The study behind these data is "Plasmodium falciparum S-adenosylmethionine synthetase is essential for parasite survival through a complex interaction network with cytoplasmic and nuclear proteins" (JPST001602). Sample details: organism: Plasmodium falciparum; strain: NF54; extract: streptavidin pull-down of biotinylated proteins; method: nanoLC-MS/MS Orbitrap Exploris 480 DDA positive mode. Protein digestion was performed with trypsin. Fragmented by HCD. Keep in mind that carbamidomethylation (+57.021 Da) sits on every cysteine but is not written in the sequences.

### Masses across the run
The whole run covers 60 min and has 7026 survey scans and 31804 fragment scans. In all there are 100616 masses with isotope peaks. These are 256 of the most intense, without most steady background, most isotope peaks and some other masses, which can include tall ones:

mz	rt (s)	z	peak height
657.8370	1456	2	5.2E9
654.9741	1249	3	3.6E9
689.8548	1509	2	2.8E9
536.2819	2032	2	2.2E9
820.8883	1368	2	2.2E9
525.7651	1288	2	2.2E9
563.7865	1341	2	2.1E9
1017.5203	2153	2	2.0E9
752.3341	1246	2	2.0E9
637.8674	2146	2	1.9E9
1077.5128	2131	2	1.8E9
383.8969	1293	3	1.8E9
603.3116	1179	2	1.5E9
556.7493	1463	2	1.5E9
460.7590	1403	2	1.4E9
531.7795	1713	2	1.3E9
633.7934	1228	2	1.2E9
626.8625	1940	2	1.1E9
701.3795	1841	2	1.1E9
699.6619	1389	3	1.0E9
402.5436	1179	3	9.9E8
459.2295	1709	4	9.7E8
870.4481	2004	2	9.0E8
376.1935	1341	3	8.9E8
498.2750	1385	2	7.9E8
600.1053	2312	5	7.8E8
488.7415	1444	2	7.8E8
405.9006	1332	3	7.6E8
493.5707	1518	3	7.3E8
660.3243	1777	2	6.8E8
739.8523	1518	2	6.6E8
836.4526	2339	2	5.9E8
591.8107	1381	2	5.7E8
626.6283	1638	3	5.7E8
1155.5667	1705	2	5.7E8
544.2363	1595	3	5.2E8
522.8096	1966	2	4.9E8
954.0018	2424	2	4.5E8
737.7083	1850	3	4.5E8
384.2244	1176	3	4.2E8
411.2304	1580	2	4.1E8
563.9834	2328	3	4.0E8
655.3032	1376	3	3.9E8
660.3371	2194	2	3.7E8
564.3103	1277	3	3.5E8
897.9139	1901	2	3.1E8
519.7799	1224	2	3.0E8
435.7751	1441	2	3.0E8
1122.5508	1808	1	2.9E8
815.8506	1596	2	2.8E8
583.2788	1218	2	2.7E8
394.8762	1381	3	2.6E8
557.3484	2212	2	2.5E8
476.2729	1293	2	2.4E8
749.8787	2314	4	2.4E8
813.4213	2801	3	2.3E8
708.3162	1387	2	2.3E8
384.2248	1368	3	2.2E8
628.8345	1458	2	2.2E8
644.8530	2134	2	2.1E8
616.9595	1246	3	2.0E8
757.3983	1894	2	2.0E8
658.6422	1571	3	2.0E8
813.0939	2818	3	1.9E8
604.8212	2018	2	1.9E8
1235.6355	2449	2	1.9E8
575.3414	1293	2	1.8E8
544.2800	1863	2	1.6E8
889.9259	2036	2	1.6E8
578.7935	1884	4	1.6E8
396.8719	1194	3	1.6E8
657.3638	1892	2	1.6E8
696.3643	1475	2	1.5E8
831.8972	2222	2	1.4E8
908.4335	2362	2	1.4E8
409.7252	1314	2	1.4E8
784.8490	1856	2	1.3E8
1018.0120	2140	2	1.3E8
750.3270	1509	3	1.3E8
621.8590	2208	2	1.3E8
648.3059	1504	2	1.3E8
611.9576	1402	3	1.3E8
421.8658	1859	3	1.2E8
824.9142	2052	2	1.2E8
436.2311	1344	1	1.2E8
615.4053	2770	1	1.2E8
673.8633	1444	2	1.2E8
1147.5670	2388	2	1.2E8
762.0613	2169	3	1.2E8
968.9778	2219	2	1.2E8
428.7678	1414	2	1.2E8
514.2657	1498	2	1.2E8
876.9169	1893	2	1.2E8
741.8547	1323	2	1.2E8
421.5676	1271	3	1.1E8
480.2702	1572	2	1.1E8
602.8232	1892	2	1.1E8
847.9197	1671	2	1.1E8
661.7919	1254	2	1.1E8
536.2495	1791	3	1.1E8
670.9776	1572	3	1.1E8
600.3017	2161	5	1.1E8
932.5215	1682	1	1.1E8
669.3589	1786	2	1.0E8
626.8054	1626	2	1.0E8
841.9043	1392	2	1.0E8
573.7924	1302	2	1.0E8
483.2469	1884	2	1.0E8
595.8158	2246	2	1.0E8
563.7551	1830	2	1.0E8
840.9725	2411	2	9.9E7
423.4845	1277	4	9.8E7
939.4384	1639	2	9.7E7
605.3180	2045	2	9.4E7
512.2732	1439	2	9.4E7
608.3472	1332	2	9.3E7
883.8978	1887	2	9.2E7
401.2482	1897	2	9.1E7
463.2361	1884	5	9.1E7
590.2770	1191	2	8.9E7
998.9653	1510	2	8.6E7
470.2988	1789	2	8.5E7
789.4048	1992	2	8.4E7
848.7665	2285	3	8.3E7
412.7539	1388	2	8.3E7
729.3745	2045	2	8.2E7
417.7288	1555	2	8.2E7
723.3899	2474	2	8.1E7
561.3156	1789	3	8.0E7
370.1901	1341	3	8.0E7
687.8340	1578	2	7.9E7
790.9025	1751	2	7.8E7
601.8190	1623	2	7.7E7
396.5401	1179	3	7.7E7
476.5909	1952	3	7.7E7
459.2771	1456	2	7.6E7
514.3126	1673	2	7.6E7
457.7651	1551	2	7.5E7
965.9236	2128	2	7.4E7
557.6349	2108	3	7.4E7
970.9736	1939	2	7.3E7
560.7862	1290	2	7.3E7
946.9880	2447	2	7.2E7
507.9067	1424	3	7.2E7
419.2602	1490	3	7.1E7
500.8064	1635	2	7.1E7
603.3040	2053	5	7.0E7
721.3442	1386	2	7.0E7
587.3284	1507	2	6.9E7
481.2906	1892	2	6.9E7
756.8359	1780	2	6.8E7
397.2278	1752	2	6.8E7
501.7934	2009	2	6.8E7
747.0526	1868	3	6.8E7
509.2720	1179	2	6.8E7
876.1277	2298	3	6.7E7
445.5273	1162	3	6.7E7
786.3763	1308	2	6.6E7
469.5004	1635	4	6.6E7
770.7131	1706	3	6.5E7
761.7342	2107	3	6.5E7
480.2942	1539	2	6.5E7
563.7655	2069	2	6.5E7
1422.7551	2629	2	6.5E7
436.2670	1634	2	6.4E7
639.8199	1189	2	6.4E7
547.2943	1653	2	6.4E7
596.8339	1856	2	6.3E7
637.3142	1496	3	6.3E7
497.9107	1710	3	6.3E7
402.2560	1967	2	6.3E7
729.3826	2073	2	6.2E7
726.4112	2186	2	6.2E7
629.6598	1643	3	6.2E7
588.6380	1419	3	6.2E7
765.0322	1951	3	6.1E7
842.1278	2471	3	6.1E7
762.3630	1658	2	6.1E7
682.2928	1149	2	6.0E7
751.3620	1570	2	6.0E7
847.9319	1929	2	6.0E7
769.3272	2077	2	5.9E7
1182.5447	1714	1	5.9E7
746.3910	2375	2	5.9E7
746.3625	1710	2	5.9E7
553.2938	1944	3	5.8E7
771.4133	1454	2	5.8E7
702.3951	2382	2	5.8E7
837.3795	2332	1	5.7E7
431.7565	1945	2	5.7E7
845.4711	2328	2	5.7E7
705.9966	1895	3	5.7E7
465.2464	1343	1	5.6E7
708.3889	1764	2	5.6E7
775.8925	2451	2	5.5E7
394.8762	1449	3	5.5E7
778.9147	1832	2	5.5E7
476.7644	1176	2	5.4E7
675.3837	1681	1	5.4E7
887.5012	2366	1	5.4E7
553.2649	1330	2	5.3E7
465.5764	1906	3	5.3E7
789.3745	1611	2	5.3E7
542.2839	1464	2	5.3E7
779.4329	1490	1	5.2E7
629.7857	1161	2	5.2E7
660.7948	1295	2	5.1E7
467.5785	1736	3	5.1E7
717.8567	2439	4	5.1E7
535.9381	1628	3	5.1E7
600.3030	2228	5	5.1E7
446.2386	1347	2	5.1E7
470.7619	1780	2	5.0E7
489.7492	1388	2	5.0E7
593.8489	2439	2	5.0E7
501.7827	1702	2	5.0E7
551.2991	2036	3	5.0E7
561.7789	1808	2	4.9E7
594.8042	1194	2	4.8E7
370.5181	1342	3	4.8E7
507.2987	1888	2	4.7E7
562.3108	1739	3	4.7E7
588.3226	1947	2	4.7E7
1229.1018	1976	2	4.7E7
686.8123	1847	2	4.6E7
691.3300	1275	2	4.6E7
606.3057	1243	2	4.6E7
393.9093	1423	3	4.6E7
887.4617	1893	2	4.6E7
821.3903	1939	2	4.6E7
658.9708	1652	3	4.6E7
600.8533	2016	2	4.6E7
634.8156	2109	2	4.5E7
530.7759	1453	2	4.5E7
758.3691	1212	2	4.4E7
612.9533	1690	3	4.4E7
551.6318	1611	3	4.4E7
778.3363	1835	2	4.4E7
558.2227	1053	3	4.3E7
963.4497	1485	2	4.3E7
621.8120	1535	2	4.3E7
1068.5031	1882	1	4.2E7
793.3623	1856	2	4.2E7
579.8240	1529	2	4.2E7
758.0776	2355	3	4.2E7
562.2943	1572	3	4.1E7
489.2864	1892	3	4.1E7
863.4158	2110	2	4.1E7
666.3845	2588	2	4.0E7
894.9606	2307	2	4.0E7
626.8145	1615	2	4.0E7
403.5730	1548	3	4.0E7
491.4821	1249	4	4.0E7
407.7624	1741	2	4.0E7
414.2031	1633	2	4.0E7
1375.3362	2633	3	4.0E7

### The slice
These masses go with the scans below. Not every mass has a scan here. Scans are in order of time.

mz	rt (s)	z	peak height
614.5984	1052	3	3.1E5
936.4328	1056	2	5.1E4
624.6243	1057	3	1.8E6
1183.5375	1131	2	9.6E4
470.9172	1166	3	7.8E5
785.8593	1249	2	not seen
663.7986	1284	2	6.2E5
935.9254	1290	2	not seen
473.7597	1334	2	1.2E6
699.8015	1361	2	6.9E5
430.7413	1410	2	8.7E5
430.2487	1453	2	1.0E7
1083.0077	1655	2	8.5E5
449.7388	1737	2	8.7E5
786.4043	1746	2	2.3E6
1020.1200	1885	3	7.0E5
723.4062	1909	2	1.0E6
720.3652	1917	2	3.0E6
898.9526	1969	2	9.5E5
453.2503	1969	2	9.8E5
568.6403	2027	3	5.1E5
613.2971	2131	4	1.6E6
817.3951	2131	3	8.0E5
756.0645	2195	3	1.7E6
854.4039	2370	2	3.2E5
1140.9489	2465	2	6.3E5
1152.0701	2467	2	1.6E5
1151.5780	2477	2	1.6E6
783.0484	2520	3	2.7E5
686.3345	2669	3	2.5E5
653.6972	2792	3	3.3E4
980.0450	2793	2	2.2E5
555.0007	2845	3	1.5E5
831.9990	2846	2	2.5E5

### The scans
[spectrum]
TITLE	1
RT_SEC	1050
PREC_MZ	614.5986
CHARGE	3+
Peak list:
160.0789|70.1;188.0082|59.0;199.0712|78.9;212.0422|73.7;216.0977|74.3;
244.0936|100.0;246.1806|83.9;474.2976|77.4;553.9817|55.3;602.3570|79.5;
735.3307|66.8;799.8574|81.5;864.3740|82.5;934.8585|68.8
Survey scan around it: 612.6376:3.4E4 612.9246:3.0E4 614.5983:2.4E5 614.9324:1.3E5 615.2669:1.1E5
Interpretation: NEEDAHDEDNAQDIVK [0.90]
Fragment assignments: b2 (244.0936), y2 (246.1806), y15^2+ (864.3740), y14^2+ (799.8574), y5 (602.3570), y4 (474.2976), a2 (216.0977), y13^2+ (735.3307)

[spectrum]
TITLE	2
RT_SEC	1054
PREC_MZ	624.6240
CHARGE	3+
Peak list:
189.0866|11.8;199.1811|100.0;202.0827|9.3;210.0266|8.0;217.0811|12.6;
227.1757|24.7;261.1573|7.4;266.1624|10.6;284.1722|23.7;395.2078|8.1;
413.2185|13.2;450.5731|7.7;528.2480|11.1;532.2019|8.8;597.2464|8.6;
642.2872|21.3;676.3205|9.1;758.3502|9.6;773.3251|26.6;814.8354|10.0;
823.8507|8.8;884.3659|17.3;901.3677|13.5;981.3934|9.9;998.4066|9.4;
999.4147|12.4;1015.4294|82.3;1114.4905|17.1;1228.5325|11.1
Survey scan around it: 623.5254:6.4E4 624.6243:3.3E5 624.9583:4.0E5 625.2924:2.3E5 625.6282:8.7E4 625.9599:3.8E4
Interpretation: IIDTSNNVNQMNDEHK [0.99]
Fragment assignments: a2 (199.1811), y8 (1015.4294), y6 (773.3251), b2 (227.1757), y2 (284.1722), y5 (642.2872), y7-NH3 (884.3659), y9 (1114.4905), y7 (901.3677), y3 (413.2185), DT internal (217.0811), TS internal (189.0866), y4 (528.2480), y10 (1228.5325), y2-H2O (266.1624), y14-NH3^2+ (814.8354), y8-NH3 (998.4066), SN internal (202.0827), y3-H2O (395.2078)

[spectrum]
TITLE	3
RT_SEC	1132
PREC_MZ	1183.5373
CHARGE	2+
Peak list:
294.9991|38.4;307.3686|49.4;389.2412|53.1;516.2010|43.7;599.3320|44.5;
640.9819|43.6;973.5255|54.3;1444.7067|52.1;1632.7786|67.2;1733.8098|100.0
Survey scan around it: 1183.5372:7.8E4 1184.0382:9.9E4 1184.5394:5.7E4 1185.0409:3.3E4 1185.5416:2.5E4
Interpretation: TSTEDVTTSNENNENNQVLEK [0.60]
Fragment assignments: y15 (1733.8098), y14 (1632.7786), y3 (389.2412), y5-NH3 (599.3320), b5-H2O (516.2010)

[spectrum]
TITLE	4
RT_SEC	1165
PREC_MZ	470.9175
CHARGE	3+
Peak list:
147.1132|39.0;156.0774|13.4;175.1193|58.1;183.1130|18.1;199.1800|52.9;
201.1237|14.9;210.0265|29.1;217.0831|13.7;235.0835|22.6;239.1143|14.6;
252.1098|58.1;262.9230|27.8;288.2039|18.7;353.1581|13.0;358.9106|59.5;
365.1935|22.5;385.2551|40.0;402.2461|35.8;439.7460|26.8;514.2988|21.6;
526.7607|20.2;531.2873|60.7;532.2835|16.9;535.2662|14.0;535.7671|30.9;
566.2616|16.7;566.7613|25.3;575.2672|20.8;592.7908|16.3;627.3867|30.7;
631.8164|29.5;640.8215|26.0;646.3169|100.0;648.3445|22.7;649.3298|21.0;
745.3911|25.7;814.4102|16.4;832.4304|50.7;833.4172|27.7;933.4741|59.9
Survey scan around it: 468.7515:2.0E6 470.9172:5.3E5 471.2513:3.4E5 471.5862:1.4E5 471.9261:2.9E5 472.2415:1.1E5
Interpretation: ILNHTSVDENIR [0.99]
Fragment assignments: y5 (646.3169), y4 (531.2873), y8 (933.4741), y1 (175.1193), NH internal (252.1098), a2 (199.1800), y7 (832.4304), y3 (402.2461), y9^2+ (535.7671), y11-NH3^2+ (640.8215), y6 (745.3911), b6-H2O (648.3445), LNH internal (365.1935), y11^2+ (649.3298), y9-H2O^2+ (526.7607), y2 (288.2039), y7-H2O (814.4102), y10^2+ (592.7908), HT internal (239.1143), NHT internal (353.1581)

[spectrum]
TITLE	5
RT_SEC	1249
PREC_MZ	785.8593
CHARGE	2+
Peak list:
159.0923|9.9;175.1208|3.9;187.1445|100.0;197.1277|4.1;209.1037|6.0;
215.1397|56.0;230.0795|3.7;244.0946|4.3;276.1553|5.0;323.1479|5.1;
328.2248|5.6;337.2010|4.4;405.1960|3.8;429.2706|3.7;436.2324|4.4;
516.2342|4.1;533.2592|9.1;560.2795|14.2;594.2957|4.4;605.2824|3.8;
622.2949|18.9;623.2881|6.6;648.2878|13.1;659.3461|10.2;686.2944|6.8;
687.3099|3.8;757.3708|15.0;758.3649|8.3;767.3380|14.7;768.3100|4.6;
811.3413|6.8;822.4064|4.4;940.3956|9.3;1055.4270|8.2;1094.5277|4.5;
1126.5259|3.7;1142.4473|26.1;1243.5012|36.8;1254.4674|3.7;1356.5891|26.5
Interpretation: TIITSDEYDQEEK [0.99]
Fragment assignments: a2 (187.1445), b2 (215.1397), y10 (1243.5012), y11 (1356.5891), y9 (1142.4473), y5 (648.2878), y7 (940.3956), y4 (533.2592), y8 (1055.4270), y6 (811.3413), b3 (328.2248), y2 (276.1553), DQ internal (244.0946), y4-NH3 (516.2342), b2-H2O (197.1277), y3 (405.1960), b4 (429.2706)

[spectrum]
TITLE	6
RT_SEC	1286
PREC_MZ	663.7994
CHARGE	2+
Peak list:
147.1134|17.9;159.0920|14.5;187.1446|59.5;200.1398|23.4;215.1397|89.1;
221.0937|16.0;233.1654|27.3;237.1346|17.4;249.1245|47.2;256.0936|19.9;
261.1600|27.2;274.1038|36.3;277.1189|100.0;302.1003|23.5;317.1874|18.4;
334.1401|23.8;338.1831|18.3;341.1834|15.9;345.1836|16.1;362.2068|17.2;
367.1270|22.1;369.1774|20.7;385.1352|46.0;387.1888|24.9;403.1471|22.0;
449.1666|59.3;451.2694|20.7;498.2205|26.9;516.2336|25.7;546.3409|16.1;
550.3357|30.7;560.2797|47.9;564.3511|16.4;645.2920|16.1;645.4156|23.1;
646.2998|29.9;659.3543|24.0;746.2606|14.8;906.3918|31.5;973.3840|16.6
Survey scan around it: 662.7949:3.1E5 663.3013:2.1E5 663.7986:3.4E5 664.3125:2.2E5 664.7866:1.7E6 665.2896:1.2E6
Interpretation: YGSIMEGPDTEK [0.50]
Fragment assignments: y8 (906.3918), y6 (646.2998), y1 (147.1134), b2 (221.0937)

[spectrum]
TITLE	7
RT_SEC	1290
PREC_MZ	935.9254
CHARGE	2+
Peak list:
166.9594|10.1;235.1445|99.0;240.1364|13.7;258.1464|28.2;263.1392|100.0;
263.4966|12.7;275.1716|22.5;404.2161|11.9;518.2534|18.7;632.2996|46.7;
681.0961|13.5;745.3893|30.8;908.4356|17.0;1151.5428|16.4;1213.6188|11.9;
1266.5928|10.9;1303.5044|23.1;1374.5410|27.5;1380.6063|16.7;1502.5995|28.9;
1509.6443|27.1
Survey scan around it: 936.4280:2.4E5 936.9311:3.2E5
Interpretation: YVVENDENYINNEQK [0.99]
Fragment assignments: b2 (263.1392), a2 (235.1445), y5 (632.2996), y6 (745.3893), y2-NH3 (258.1464), y12 (1509.6443), y2 (275.1716), y4 (518.2534), y7 (908.4356), y11 (1380.6063), y9 (1151.5428), y3 (404.2161)

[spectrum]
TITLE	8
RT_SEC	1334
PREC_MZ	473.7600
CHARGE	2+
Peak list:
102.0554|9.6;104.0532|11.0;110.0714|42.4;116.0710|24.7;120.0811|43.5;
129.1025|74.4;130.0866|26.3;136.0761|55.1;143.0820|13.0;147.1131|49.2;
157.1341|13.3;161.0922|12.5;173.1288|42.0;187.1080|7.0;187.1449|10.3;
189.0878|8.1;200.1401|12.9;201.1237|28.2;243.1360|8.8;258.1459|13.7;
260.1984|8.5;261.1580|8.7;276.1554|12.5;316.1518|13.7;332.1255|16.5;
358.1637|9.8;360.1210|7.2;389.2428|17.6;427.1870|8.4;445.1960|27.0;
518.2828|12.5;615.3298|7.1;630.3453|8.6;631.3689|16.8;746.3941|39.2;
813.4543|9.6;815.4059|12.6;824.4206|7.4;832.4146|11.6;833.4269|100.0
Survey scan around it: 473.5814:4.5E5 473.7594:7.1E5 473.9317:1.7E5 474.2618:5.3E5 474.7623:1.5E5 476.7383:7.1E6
Interpretation: ISDIELEK [0.99]
Fragment assignments: y7 (833.4269), y1-H2O (129.1025), y1 (147.1131), a2 (173.1288), y6 (746.3941), b2 (201.1237), SDIE internal (445.1960), y1-NH3 (130.0866), y3 (389.2428), y5 (631.3689), y2-H2O (258.1459), b3 (316.1518), y4 (518.2828), y2 (276.1554), DIE internal (358.1637), imm. E (102.0554), IE internal (243.1360)

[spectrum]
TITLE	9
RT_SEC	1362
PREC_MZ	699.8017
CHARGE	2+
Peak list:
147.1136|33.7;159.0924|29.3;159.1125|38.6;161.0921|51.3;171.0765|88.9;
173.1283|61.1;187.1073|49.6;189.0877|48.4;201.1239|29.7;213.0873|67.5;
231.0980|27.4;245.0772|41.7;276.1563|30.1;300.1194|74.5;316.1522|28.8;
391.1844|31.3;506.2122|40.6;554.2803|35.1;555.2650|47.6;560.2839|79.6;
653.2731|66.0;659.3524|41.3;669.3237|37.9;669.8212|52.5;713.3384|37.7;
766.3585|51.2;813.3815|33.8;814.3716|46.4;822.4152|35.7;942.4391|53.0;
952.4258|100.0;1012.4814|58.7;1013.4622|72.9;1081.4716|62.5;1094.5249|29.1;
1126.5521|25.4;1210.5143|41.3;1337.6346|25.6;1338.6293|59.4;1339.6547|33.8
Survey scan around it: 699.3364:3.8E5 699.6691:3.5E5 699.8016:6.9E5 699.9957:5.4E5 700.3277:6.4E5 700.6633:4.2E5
Interpretation: STEEGELFDDEK [0.99]
Fragment assignments: y8 (952.4258), b2-H2O (171.0765), b3-H2O (300.1194), y5 (653.2731), y9 (1081.4716), a2 (161.0921), y6 (766.3585), b2 (189.0877), y10 (1210.5143), y4 (506.2122), y1 (147.1136), y3 (391.1844), y2 (276.1563)
Further peaks fit a co-eluting peptide: VSIDEQSPDIAQCVHENR/3 at m/z 699.66, with b2 (187.1073), y4 (555.2650), y8 (1013.4622), y9 (1126.5521), y11 (1338.6293)

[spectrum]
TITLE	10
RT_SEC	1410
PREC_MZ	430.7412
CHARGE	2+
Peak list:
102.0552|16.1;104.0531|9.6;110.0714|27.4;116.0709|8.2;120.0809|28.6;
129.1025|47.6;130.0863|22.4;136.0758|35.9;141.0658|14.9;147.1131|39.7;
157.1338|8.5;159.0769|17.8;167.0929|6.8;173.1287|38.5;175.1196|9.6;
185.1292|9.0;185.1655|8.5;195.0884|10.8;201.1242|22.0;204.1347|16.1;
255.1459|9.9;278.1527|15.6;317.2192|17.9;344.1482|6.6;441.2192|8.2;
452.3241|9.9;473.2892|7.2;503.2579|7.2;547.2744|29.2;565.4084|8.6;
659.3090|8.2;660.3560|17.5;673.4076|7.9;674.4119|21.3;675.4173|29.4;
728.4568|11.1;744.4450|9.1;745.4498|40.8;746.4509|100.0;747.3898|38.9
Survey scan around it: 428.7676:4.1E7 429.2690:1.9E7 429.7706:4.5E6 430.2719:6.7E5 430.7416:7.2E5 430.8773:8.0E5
Interpretation: ISIN[+0.9840]DIGK [0.95]
Fragment assignments: y1-H2O (129.1025), y1 (147.1131), y7 (747.3898), a2 (173.1287), y5 (547.2744), y1-NH3 (130.0863), b2 (201.1242), y3 (317.2192), y6 (660.3560), y2 (204.1347), IN[+0.9840]D internal (344.1482)

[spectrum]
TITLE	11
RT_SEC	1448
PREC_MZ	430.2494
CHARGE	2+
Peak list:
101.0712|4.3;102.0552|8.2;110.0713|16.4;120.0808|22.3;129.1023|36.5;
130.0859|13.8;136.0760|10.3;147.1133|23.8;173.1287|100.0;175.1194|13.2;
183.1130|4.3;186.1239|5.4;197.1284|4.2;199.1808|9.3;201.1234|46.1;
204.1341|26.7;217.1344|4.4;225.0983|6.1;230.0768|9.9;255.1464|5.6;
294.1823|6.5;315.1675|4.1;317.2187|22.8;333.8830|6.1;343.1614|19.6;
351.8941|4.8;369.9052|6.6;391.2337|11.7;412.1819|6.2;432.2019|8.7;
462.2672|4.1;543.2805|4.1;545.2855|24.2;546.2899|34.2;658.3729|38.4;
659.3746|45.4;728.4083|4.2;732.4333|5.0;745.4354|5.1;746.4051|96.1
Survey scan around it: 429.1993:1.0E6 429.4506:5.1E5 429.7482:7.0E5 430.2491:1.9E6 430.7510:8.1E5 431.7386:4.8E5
Relative to scan 10, this peptide measures about 0.98 Da lighter. Shared peaks include that scan's b2, y1, y2 and y3. Shifted by that mass: scan 10's y5 to 546.2899, y6 to 659.3746, y7 to 746.4051.
Interpretation: ISINDIGK [0.99]
Fragment assignments: a2 (173.1287), y7 (746.4051), b2 (201.1234), y6 (659.3746), y1-H2O (129.1023), y5 (546.2899), y2 (204.1341), y1 (147.1133), y3 (317.2187), IND internal (343.1614), y1-NH3 (130.0859), ND internal (230.0768), y2-H2O (186.1239), b2-H2O (183.1130), SIN internal (315.1675), b5 (543.2805)

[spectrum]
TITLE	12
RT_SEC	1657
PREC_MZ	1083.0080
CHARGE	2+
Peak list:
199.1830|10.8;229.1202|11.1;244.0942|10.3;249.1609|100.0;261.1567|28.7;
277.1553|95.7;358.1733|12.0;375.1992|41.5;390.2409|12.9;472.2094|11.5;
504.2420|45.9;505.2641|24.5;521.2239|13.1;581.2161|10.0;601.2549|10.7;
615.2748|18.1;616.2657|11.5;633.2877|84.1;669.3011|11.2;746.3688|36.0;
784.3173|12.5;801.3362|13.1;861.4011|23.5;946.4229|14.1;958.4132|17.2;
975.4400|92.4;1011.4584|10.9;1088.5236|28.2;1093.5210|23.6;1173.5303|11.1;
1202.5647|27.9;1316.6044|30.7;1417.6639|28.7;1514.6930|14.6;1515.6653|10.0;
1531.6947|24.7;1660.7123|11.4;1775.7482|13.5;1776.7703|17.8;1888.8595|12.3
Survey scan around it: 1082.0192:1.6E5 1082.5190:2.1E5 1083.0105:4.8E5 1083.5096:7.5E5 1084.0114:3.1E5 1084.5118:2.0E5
Interpretation: YLLDENTNNINDIEENNK [0.99]
Fragment assignments: a2 (249.1609), b2 (277.1553), y8 (975.4400), y5 (633.2877), y4 (504.2420), y3 (375.1992), y6 (746.3688), y11 (1316.6044), y2 (261.1567), y12 (1417.6639), y9 (1088.5236), y10 (1202.5647), y13 (1531.6947), b4 (505.2641), y7 (861.4011), y5-H2O (615.2748), y8-NH3 (958.4132), b13-H2O (1514.6930), b8-NH3 (946.4229), y15 (1775.7482), b3 (390.2409), y16 (1888.8595), y3-NH3 (358.1733), y5-NH3 (616.2657), y14 (1660.7123), LD internal (229.1202), b10-NH3 (1173.5303), EN internal (244.0942)

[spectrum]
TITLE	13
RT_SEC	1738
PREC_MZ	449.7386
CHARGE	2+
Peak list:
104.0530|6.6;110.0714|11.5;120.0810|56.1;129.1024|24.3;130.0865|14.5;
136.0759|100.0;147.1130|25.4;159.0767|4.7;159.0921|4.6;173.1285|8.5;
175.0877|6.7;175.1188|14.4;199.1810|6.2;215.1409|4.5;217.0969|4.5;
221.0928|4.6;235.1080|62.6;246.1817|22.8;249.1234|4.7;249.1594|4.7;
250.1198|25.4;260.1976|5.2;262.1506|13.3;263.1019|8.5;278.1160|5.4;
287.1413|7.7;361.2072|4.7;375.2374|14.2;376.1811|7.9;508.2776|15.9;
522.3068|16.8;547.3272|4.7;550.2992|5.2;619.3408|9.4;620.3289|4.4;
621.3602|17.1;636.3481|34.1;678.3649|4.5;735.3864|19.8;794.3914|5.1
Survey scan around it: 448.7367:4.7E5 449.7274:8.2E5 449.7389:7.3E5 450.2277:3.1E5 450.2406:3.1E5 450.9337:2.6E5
Interpretation: NYLFDVK [0.75]; or NYIFDVK [0.25]
Fragment assignments, taking the likeliest candidate: imm. Y (136.0759), FD-CO internal (235.1080), imm. F (120.0810), y1 (147.1130), a2 (250.1198), y1-H2O (129.1024), y2 (246.1817), y5 (621.3602), y4 (508.2776), y1-NH3 (130.0865), FD internal (263.1019), b2 (278.1160), y3 (361.2072)

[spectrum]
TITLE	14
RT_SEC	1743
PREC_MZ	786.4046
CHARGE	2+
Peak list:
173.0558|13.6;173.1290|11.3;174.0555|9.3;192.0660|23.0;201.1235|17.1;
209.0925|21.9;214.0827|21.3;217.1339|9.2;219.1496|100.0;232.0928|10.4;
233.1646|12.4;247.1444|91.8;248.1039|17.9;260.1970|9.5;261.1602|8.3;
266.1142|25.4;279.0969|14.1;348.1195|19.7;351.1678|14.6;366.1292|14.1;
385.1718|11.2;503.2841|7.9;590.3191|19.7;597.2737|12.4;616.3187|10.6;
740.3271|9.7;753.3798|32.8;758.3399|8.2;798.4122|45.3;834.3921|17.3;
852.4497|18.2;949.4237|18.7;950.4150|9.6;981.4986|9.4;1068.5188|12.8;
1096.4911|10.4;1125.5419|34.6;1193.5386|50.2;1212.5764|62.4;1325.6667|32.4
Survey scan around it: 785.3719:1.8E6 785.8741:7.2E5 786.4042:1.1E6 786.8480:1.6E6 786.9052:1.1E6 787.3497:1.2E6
Interpretation: VFLSGSEVYSNEIK [0.99]
Fragment assignments: a2 (219.1496), b2 (247.1444), y11 (1212.5764), y10 (1125.5419), y6 (753.3798), y12 (1325.6667), SGS-H2O internal (214.0827), y5 (590.3191), y7 (852.4497), LS internal (201.1235), y9 (1068.5188), FL-CO internal (233.1646), LS-CO internal (173.1290), SGS internal (232.0928), y2 (260.1970), y8 (981.4986), FL internal (261.1602), y4 (503.2841)

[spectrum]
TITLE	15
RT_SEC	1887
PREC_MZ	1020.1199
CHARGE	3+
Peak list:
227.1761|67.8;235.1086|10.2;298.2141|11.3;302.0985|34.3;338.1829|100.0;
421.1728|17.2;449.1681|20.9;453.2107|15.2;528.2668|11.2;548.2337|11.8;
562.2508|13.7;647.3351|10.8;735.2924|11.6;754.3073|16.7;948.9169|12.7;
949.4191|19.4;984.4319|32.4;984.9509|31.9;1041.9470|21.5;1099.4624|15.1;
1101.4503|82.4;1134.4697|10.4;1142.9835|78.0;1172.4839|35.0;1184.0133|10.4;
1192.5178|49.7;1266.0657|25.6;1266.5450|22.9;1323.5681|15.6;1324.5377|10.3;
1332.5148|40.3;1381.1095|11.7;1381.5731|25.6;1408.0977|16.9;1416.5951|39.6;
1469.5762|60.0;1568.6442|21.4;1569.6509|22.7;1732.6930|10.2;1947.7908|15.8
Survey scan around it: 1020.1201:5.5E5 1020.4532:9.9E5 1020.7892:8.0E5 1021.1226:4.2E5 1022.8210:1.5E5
Interpretation: IIADDFVSDDAGTGIVHCAPSYGEDDYR [0.99]
Fragment assignments: y2 (338.1829), y9 (1101.4503), y21^2+ (1142.9835), b2 (227.1761), y12 (1469.5762), y22^2+ (1192.5178), y11 (1332.5148), y26^2+ (1416.5951), y10 (1172.4839), ADD internal (302.0985), y18^2+ (984.4319), y13 M+1 (1569.6509), y19^2+ (1041.9470), y13 (1568.6442), ADDF internal (449.1681), y17^2+ M+1 (949.4191), y26-NH3^2+ (1408.0977), y6 (754.3073), y24^2+ (1323.5681), y3 (453.2107), y20^2+ (1099.4624), y17^2+ (948.9169), y12^2+ (735.2924), b3 (298.2141), b5 (528.2668), y21-NH3^2+ (1134.4697), y22-NH3^2+ (1184.0133)

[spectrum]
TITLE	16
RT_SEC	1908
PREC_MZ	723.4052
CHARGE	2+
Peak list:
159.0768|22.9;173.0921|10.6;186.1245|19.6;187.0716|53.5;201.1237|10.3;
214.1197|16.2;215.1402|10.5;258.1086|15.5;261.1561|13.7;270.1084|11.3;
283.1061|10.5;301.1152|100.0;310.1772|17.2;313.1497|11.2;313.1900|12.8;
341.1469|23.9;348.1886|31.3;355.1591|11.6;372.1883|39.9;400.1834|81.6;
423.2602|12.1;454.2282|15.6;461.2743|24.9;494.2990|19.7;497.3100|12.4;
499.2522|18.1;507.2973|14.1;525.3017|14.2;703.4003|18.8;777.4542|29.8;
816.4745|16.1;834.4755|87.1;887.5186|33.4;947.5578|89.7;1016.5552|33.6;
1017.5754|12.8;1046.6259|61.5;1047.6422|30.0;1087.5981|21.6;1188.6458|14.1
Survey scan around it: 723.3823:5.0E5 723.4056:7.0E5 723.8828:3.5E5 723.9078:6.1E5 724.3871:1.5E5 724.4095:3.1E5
Interpretation: DANVVIGPSVAIYK [0.99]
Fragment assignments: b3 (301.1152), y9 (947.5578), y8 (834.4755), b4 (400.1834), y10 (1046.6259), b2 (187.0716), a4 (372.1883), y7 (777.4542), a2 (159.0768), y4 (494.2990), NV-CO internal (186.1245), b5 (499.2522), y2 (310.1772), NV internal (214.1197), NVV internal (313.1900), y3 (423.2602), b3-H2O (283.1061)
Further peaks fit a co-eluting peptide: ADATAEAIEIISNK/2 at m/z 723.38, with b3 (258.1086), y2 (261.1561), y3 (348.1886), y4 (461.2743), y6 (703.4003), y8 (887.5186), y10 (1087.5981), y11 (1188.6458)

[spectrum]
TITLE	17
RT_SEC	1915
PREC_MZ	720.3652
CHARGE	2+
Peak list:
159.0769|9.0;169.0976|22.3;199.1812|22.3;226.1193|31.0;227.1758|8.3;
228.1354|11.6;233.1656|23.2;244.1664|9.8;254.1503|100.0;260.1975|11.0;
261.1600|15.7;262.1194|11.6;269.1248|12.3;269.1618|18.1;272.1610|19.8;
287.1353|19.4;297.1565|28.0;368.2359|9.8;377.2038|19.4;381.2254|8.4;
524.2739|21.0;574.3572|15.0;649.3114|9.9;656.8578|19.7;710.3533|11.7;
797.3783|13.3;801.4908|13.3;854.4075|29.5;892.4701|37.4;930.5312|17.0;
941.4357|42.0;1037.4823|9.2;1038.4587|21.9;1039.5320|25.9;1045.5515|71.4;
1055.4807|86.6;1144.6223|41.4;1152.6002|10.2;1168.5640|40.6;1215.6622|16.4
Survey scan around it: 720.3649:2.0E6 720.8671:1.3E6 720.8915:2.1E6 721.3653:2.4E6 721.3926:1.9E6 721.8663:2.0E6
Interpretation: GTIINSGSWFTEK [0.99]
Fragment assignments: b3-H2O (254.1503), y9 (1055.4807), y8 (941.4357), y10 (1168.5640), y7 (854.4075), II-CO internal (199.1812), y9-NH3 (1038.4587), y4 (524.2739), b3 (272.1610), y3 (377.2038), y6 (797.3783), y5 (710.3533), IN internal (228.1354), a3 (244.1664), b2 (159.0769), II internal (227.1758)
Further peaks fit a co-eluting peptide: AGPAVDENISNILK/2 at m/z 720.89, with b3 (226.1193), y2 (260.1975), b4 (297.1565), y5 (574.3572), y8 (930.5312), y9 (1045.5515), y10 (1144.6223), y11 (1215.6622)

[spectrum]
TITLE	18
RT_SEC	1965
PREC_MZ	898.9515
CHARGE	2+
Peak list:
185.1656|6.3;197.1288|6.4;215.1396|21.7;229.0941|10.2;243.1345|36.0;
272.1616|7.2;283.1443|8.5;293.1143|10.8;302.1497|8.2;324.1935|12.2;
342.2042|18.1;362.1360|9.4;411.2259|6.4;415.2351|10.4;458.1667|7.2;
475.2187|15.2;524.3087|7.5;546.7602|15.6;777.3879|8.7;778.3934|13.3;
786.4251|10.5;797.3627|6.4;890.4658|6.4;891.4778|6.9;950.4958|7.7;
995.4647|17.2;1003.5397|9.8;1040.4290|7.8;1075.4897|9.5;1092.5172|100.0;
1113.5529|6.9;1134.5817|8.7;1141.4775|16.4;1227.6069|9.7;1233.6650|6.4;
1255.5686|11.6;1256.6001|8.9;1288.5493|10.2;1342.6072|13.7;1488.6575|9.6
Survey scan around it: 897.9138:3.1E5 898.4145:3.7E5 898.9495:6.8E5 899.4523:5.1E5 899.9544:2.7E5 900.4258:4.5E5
Interpretation: EIVLSYPPTFTNCQK [0.99]
Fragment assignments: y9 (1092.5172), b2 (243.1345), a2 (215.1396), b3 (342.2042), y8 (995.4647), y9^2+ (546.7602), y11 (1342.6072), b3-H2O (324.1935), y10 (1255.5686), y9-NH3 (1075.4897), b5-H2O (524.3087), y6 (797.3627)

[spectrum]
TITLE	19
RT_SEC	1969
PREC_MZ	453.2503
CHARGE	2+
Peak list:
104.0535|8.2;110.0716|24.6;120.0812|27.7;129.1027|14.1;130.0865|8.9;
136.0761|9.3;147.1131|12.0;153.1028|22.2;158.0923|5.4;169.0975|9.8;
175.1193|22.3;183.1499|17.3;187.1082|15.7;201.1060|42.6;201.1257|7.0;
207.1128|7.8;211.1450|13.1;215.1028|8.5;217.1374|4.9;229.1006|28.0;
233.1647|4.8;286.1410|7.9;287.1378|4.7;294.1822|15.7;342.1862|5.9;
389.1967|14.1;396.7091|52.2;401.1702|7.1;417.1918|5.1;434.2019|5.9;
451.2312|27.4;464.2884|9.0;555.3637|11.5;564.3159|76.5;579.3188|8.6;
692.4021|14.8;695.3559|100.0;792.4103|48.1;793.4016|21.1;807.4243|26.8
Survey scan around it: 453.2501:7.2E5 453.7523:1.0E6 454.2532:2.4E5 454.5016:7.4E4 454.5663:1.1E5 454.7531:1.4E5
Interpretation: LPMLFER [0.99]
Fragment assignments: y5 (695.3559), y4 (564.3159), y6^2+ (396.7091), y6 (792.4103), PM-CO internal (201.1060), PM internal (229.1006), imm. F (120.0812), y3 (451.2312), y1 (175.1193), a2 (183.1499), b2 (211.1450), imm. M (104.0535), b3 (342.1862), y3-NH3 (434.2019), y1-NH3 (158.0923), y2-NH3 (287.1378)

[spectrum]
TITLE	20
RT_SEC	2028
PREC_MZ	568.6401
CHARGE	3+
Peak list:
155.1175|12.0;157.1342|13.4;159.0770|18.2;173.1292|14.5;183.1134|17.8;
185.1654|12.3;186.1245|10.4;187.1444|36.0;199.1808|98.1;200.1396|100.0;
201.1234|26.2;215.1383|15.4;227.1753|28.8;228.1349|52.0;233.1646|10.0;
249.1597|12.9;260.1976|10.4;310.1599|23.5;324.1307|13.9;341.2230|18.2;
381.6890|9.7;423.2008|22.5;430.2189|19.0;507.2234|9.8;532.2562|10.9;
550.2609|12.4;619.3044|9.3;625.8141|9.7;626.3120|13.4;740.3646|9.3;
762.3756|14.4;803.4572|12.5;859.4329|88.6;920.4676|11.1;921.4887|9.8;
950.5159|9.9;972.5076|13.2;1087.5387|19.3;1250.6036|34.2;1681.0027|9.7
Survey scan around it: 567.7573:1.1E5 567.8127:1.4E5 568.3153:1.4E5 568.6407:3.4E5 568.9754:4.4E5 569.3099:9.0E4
Interpretation: LLNIYDIPHDSLYK [0.99]
Fragment assignments: a2 (199.1808), y7 (859.4329), y10 (1250.6036), b2 (227.1753), y9 (1087.5387), y7^2+ (430.2189), b3 (341.2230), y6 (762.3756), y10^2+ M+1 (626.3120), y8 (972.5076), PHDSL internal (550.2609), y10^2+ (625.8141), y6^2+ (381.6890)

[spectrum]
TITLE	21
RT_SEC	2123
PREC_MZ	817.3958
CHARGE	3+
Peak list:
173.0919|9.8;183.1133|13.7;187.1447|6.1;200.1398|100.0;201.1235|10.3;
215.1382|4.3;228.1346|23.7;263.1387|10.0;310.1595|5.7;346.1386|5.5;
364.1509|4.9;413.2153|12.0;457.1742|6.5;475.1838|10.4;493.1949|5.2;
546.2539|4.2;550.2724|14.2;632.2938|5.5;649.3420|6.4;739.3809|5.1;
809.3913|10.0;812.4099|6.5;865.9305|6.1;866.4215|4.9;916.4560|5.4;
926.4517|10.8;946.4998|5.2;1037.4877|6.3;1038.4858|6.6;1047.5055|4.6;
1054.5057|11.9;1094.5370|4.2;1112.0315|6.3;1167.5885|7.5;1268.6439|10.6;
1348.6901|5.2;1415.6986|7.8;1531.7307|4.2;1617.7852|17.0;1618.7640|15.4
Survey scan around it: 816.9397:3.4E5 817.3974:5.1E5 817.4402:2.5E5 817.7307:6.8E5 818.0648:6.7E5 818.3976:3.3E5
Interpretation: NIEDFTISDFTIQNYVHHEK [0.99]
Fragment assignments: a2 (200.1398), b2 (228.1346), y13 (1617.7852), y4 (550.2724), IS-H2O internal (183.1133), y3 (413.2153), y8 (1054.5057), y7 (926.4517), y10 (1268.6439), IS internal (201.1235), y13^2+ (809.3913), YV internal (263.1387), y11 (1415.6986), y9 (1167.5885), y17-H2O^2+ (1038.4858), y6 (812.4099), y5 (649.3420), y18^2+ (1112.0315), y8-NH3 (1037.4877), y14^2+ (865.9305), TI-CO internal (187.1447), DFT-H2O internal (346.1386), y15^2+ (916.4560), EDFT internal (493.1949), DFT internal (364.1509), y17^2+ (1047.5055), TI internal (215.1382)

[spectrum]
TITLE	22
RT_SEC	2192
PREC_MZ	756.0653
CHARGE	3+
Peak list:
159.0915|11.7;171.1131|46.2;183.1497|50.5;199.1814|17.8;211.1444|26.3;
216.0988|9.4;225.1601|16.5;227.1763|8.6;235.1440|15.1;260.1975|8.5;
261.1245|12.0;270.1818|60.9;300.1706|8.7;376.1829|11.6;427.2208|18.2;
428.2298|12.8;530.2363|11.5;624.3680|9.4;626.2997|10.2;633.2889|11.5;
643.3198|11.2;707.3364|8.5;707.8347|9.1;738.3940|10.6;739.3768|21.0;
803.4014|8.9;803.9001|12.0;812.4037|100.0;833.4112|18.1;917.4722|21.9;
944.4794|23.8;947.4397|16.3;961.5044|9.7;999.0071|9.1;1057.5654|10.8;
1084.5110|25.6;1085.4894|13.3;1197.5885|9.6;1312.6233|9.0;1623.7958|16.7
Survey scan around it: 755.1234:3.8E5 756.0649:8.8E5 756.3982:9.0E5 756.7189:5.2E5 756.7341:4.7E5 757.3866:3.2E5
Interpretation: GIVYPLPLTDIHNSLAADNDK [0.99]
Fragment assignments: y15^2+ (812.4037), b3 (270.1818), PL-CO internal (183.1497), b2 (171.1131), PL internal (211.1444), y10 (1084.5110), y17^2+ (917.4722), PLTD internal (427.2208), y8 (833.4112), y15 (1623.7958), y9 (947.4397), YP internal (261.1245), y15-NH3^2+ (803.9001), y3 (376.1829), y6 (633.2889), y11 (1197.5885), y13^2+ M+1 (707.8347), y18^2+ (999.0071), y12 (1312.6233), y15-H2O^2+ (803.4014), y13^2+ (707.3364)

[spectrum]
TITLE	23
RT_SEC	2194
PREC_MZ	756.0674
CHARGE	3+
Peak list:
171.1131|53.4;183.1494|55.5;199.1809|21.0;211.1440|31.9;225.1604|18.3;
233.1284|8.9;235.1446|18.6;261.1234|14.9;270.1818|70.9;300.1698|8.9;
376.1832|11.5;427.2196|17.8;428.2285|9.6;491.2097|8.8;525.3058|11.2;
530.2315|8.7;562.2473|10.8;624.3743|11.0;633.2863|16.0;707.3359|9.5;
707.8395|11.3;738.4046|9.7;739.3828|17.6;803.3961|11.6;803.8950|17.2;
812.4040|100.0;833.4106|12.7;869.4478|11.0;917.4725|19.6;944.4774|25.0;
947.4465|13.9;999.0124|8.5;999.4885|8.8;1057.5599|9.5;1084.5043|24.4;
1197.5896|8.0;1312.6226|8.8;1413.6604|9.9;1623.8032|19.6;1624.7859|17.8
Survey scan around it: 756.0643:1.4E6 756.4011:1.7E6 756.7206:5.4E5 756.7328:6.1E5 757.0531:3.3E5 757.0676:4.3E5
Same precursor as scan 22 and at about the same time. Recurring here: that scan's y10, y11, y12, y13^2+, y15, y15^2+, y17^2+ and y18^2+.
Interpretation: GIVYPLPLTDIHNSLAADNDK [0.99]
Fragment assignments: y15^2+ (812.4040), b3 (270.1818), PL-CO internal (183.1494), b2 (171.1131), PL internal (211.1440), y10 (1084.5043), y15 (1623.8032), y17^2+ (917.4725), PLTD internal (427.2196), y15-NH3^2+ (803.8950), y6 (633.2863), YP internal (261.1234), y9 (947.4465), y15-H2O^2+ (803.3961), y3 (376.1832), y13^2+ M+1 (707.8395), y5 (562.2473), y13 (1413.6604), y13^2+ (707.3359), YP-CO internal (233.1284), y4 (491.2097), y12 (1312.6226), y18^2+ (999.0124), y11 (1197.5896)

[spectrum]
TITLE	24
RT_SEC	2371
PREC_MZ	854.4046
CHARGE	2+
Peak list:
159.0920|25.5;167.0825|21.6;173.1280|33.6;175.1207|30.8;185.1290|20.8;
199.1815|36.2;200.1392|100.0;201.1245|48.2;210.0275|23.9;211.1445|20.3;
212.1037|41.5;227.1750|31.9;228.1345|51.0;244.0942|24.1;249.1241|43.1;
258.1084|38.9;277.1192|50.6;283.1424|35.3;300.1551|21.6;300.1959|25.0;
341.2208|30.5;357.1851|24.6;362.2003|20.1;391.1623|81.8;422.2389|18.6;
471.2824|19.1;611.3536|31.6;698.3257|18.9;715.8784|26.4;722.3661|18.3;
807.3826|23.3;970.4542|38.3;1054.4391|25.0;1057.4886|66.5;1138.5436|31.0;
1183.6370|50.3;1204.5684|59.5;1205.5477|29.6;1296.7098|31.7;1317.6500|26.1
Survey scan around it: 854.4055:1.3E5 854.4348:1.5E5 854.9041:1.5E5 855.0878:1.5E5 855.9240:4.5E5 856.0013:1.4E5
Interpretation: FENLFSYTMDDVVK [0.90]
Fragment assignments: b3 (391.1623), y9 (1057.4886), y10 (1204.5684), b2 (277.1192), a2 (249.1241), y8 (970.4542), y11 (1317.6500), y7 (807.3826)

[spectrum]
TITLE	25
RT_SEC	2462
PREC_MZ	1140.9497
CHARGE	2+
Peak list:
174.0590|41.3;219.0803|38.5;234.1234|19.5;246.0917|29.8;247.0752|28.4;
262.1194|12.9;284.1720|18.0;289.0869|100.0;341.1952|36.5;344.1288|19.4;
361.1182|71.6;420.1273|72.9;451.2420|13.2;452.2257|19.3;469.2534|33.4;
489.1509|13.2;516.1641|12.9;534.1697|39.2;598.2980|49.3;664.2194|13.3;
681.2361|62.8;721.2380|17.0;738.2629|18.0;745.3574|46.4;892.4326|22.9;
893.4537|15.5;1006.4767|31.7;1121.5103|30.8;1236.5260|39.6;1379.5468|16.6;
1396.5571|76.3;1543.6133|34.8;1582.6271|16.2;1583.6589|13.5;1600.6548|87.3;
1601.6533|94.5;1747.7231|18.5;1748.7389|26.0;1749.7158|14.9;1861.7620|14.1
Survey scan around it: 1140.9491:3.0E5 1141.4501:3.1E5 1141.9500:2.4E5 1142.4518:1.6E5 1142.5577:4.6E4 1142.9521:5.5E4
Interpretation: [+42.0106]-MDMNFGFCDDNFFEQGHK [0.99]
Fragment assignments: b2 (289.0869), y13 M+1 (1601.6533), y13 (1600.6548), y11 (1396.5571), b3 (420.1273), DMN internal (361.1182), b5 (681.2361), y5 (598.2980), y6 (745.3574), b1 (174.0590), y10 (1236.5260), b4 (534.1697), DM-CO internal (219.0803), y3 (341.1952), y12 (1543.6133), y4 (469.2534), y8 (1006.4767), y9 (1121.5103), MN internal (246.0917), DM internal (247.0752), y14 M+1 (1748.7389), y7 (892.4326), NF-CO internal (234.1234), y4-NH3 (452.2257), y14 (1747.7231), b6 (738.2629), y2 (284.1720), b6-NH3 (721.2380), y11-NH3 (1379.5468), y13-H2O (1582.6271), y15 (1861.7620), b5-NH3 (664.2194), y4-H2O (451.2420), NF internal (262.1194), b4-H2O (516.1641)

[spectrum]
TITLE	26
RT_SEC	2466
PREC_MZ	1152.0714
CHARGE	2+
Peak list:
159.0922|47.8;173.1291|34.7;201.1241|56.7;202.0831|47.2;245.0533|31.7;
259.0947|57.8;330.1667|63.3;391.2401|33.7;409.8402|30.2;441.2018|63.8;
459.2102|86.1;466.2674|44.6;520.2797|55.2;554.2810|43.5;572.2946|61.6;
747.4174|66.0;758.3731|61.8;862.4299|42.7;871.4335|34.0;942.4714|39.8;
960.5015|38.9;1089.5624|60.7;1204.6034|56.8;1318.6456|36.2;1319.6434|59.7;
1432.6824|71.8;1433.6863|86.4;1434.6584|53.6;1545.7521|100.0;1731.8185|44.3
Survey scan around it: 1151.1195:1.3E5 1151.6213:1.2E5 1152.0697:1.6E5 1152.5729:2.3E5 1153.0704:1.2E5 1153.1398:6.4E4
Interpretation: SLEELWLNNN[+0.9840]NIDNLEMIK [0.90]
Fragment assignments: y13 (1545.7521), y12 M+1 (1433.6863), b4 (459.2102), y12 (1432.6824), y6 (747.4174), b4-H2O (441.2018), b3 (330.1667), b6 (758.3731), b5 (572.2946), y9 (1089.5624), EE internal (259.0947), y10 (1204.6034), b2 (201.1241), y4 (520.2797), imm. W (159.0922), y14 (1731.8185), b5-H2O (554.2810), y7 (862.4299), y11 (1318.6456), a2 (173.1291), y3 (391.2401)

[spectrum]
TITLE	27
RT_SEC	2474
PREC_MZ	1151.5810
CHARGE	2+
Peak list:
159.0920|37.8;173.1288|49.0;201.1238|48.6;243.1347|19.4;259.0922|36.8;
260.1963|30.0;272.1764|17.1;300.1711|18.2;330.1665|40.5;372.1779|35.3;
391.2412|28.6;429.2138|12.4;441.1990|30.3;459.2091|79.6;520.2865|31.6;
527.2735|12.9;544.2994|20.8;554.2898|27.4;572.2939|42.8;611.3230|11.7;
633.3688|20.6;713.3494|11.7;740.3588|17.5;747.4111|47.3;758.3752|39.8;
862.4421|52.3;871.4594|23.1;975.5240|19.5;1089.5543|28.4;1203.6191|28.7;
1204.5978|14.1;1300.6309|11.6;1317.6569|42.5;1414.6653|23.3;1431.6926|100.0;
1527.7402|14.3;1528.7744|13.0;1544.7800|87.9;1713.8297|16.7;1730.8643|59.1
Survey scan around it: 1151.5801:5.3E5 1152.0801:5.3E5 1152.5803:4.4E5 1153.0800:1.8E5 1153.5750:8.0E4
Against scan 26, the neutral mass is about 0.98 Da lighter. Shared peaks include that scan's b4, b5, b6, y3, y4, y6, y7 and y9. Shifted by that mass: that scan's y10 to 1203.6191, y11 to 1317.6569, y12 to 1431.6926, y13 to 1544.7800, y14 to 1730.8643.
Interpretation: SLEELWLNNNNIDNLEMIK [0.99]
Fragment assignments: y12 (1431.6926), y13 (1544.7800), b4 (459.2091), y14 (1730.8643), y7 (862.4421), a2 (173.1288), b2 (201.1238), y6 (747.4111), b5 (572.2939), y11 (1317.6569), b3 (330.1665), b6 (758.3752), imm. W (159.0920), EE internal (259.0922), LEE internal (372.1779), y4 (520.2865), b4-H2O (441.1990), y2 (260.1963), y10 (1203.6191), y3 (391.2412), y9 (1089.5543), b5-H2O (554.2898), y12-NH3 (1414.6653), b7 (871.4594), a5 (544.2994), y5 (633.3688), y8 (975.5240), LE internal (243.1347), LW internal (300.1711), b6-H2O (740.3588), LW-CO internal (272.1764), y14-NH3 (1713.8297), y13-NH3 (1527.7402), ELW internal (429.2138), y11-NH3 (1300.6309)

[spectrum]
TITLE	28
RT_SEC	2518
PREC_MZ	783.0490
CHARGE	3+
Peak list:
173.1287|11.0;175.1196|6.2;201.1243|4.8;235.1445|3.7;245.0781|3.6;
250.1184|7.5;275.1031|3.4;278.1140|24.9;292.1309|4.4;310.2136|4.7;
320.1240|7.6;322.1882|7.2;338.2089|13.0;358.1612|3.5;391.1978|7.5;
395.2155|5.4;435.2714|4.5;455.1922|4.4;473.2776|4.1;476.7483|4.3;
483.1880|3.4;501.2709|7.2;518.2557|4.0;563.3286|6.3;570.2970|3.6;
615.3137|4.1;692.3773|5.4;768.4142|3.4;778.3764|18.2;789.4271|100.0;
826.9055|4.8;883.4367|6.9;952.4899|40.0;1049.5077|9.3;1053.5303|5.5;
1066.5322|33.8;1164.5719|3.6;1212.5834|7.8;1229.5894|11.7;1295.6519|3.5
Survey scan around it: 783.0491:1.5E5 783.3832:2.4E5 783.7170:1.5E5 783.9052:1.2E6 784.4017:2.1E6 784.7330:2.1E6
Interpretation: N[+0.9840]GFYVLDELNQGLDHINEQK [0.90]
Fragment assignments: b3 (320.1240), y7 (883.4367), y9 (1053.5303), y14^2+ (826.9055), a4 (455.1922), a3 (292.1309), y4 (518.2557), y10-NH3 (1164.5719), y11 (1295.6519), y6 (768.4142), b4 (483.1880)

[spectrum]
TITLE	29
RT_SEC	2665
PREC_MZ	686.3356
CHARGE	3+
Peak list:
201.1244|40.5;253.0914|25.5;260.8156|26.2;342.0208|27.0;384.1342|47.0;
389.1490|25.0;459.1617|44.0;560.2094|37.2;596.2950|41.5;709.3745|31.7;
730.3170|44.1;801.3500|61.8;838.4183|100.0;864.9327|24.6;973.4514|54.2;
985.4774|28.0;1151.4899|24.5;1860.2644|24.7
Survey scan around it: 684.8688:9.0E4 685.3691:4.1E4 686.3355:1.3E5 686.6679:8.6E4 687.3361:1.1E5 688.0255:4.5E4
Interpretation: DHMVLLEFVTAAGITHGMD [0.99]
Fragment assignments: b7 (838.4183), y8 (801.3500), y10 (973.4514), b3 (384.1342), y7 (730.3170), y4 (459.1617), b5 (596.2950), VT internal (201.1244), y5 (560.2094), b6 (709.3745), b8 (985.4774), b2 (253.0914)

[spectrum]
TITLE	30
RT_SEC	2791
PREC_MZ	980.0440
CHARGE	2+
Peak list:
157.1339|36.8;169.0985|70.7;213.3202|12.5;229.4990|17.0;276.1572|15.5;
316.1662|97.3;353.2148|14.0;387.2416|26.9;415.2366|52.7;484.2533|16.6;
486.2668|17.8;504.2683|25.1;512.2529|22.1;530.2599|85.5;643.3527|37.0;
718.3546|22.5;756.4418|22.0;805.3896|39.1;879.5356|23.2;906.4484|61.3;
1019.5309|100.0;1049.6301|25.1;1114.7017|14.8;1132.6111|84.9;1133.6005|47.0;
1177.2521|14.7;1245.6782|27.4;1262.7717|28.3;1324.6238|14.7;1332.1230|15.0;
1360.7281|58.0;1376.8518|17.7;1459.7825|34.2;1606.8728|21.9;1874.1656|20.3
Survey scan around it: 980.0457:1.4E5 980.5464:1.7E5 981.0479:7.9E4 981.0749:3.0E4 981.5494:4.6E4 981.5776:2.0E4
Interpretation: AIPAFVDIIITSDVVEEK [0.99]
Fragment assignments: y9 (1019.5309), PAF internal (316.1662), PAFVD internal (530.2599), y10 (1132.6111), PA internal (169.0985), y8 (906.4484), y12 (1360.7281), PAFV internal (415.2366), y7 (805.3896), a2 (157.1339), y13 (1459.7825), y11 (1245.6782), y4 (504.2683), y6 (718.3546), y14 (1606.8728), y2 (276.1572), b4 (353.2148)

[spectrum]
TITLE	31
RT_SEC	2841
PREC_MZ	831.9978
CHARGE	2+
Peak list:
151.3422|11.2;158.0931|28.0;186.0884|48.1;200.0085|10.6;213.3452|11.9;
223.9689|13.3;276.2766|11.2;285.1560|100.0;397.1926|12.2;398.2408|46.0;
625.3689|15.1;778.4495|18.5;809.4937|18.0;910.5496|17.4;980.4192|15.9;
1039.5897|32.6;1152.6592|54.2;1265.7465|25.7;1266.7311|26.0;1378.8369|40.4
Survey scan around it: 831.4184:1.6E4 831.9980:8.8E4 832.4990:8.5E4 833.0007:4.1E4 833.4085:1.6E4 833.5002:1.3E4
Interpretation: NAVLILETALHLVEK [0.99]
Fragment assignments: b3 (285.1560), y10 (1152.6592), b2 (186.0884), b4 (398.2408), y12 (1378.8369), y9 (1039.5897), a2 (158.0931), y11 (1265.7465), y7 (809.4937), y8 (910.5496), y5 (625.3689)

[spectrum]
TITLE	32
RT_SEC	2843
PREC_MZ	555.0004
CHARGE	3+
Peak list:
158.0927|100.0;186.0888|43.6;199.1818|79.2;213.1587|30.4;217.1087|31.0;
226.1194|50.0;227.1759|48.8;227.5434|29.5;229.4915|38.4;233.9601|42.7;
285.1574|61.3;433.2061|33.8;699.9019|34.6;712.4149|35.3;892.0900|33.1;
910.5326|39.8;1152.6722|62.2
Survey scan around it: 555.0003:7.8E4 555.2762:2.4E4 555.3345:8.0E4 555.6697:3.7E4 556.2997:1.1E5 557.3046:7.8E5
The same neutral mass as scan 31, at another charge and at about the same time. Recurring here: that scan's b2, b3, y8 and y10.
Interpretation: NAVLILETALHLVEK [0.90]
Fragment assignments: a2 (158.0927), y10 (1152.6722), b3 (285.1574), b2 (186.0888), y8 (910.5326)

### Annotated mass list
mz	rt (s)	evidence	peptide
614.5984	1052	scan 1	NEEDAHDEDNAQDIVK
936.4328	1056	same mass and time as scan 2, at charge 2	IIDTSNNVNQMNDEHK
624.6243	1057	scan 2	IIDTSNNVNQMNDEHK
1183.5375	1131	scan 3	TSTEDVTTSNENNENNQVLEK (uncertain)
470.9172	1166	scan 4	ILNHTSVDENIR
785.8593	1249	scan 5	TIITSDEYDQEEK
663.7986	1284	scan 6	YGSIMEGPDTEK (uncertain)
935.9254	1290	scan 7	YVVENDENYINNEQK
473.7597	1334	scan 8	ISDIELEK
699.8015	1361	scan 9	STEEGELFDDEK
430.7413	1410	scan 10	ISIN[+0.9840]DIGK
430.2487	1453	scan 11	ISINDIGK
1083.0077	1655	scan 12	YLLDENTNNINDIEENNK
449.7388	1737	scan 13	NYLFDVK (I or L uncertain)
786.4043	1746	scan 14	VFLSGSEVYSNEIK
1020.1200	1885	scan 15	IIADDFVSDDAGTGIVHCAPSYGEDDYR
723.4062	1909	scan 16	DANVVIGPSVAIYK
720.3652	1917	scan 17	GTIINSGSWFTEK
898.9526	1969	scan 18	EIVLSYPPTFTNCQK
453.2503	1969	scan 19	LPMLFER
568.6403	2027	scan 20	LLNIYDIPHDSLYK
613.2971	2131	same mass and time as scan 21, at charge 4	NIEDFTISDFTIQNYVHHEK
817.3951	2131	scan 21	NIEDFTISDFTIQNYVHHEK
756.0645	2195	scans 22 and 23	GIVYPLPLTDIHNSLAADNDK
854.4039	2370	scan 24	FENLFSYTMDDVVK
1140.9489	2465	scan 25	[+42.0106]-MDMNFGFCDDNFFEQGHK
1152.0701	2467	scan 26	SLEELWLNNN[+0.9840]NIDNLEMIK
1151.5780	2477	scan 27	SLEELWLNNNNIDNLEMIK
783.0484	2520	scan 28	N[+0.9840]GFYVLDELNQGLDHINEQK
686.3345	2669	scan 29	DHMVLLEFVTAAGITHGMD
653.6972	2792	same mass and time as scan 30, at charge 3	AIPAFVDIIITSDVVEEK
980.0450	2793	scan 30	AIPAFVDIIITSDVVEEK
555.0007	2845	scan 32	NAVLILETALHLVEK
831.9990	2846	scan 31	NAVLILETALHLVEK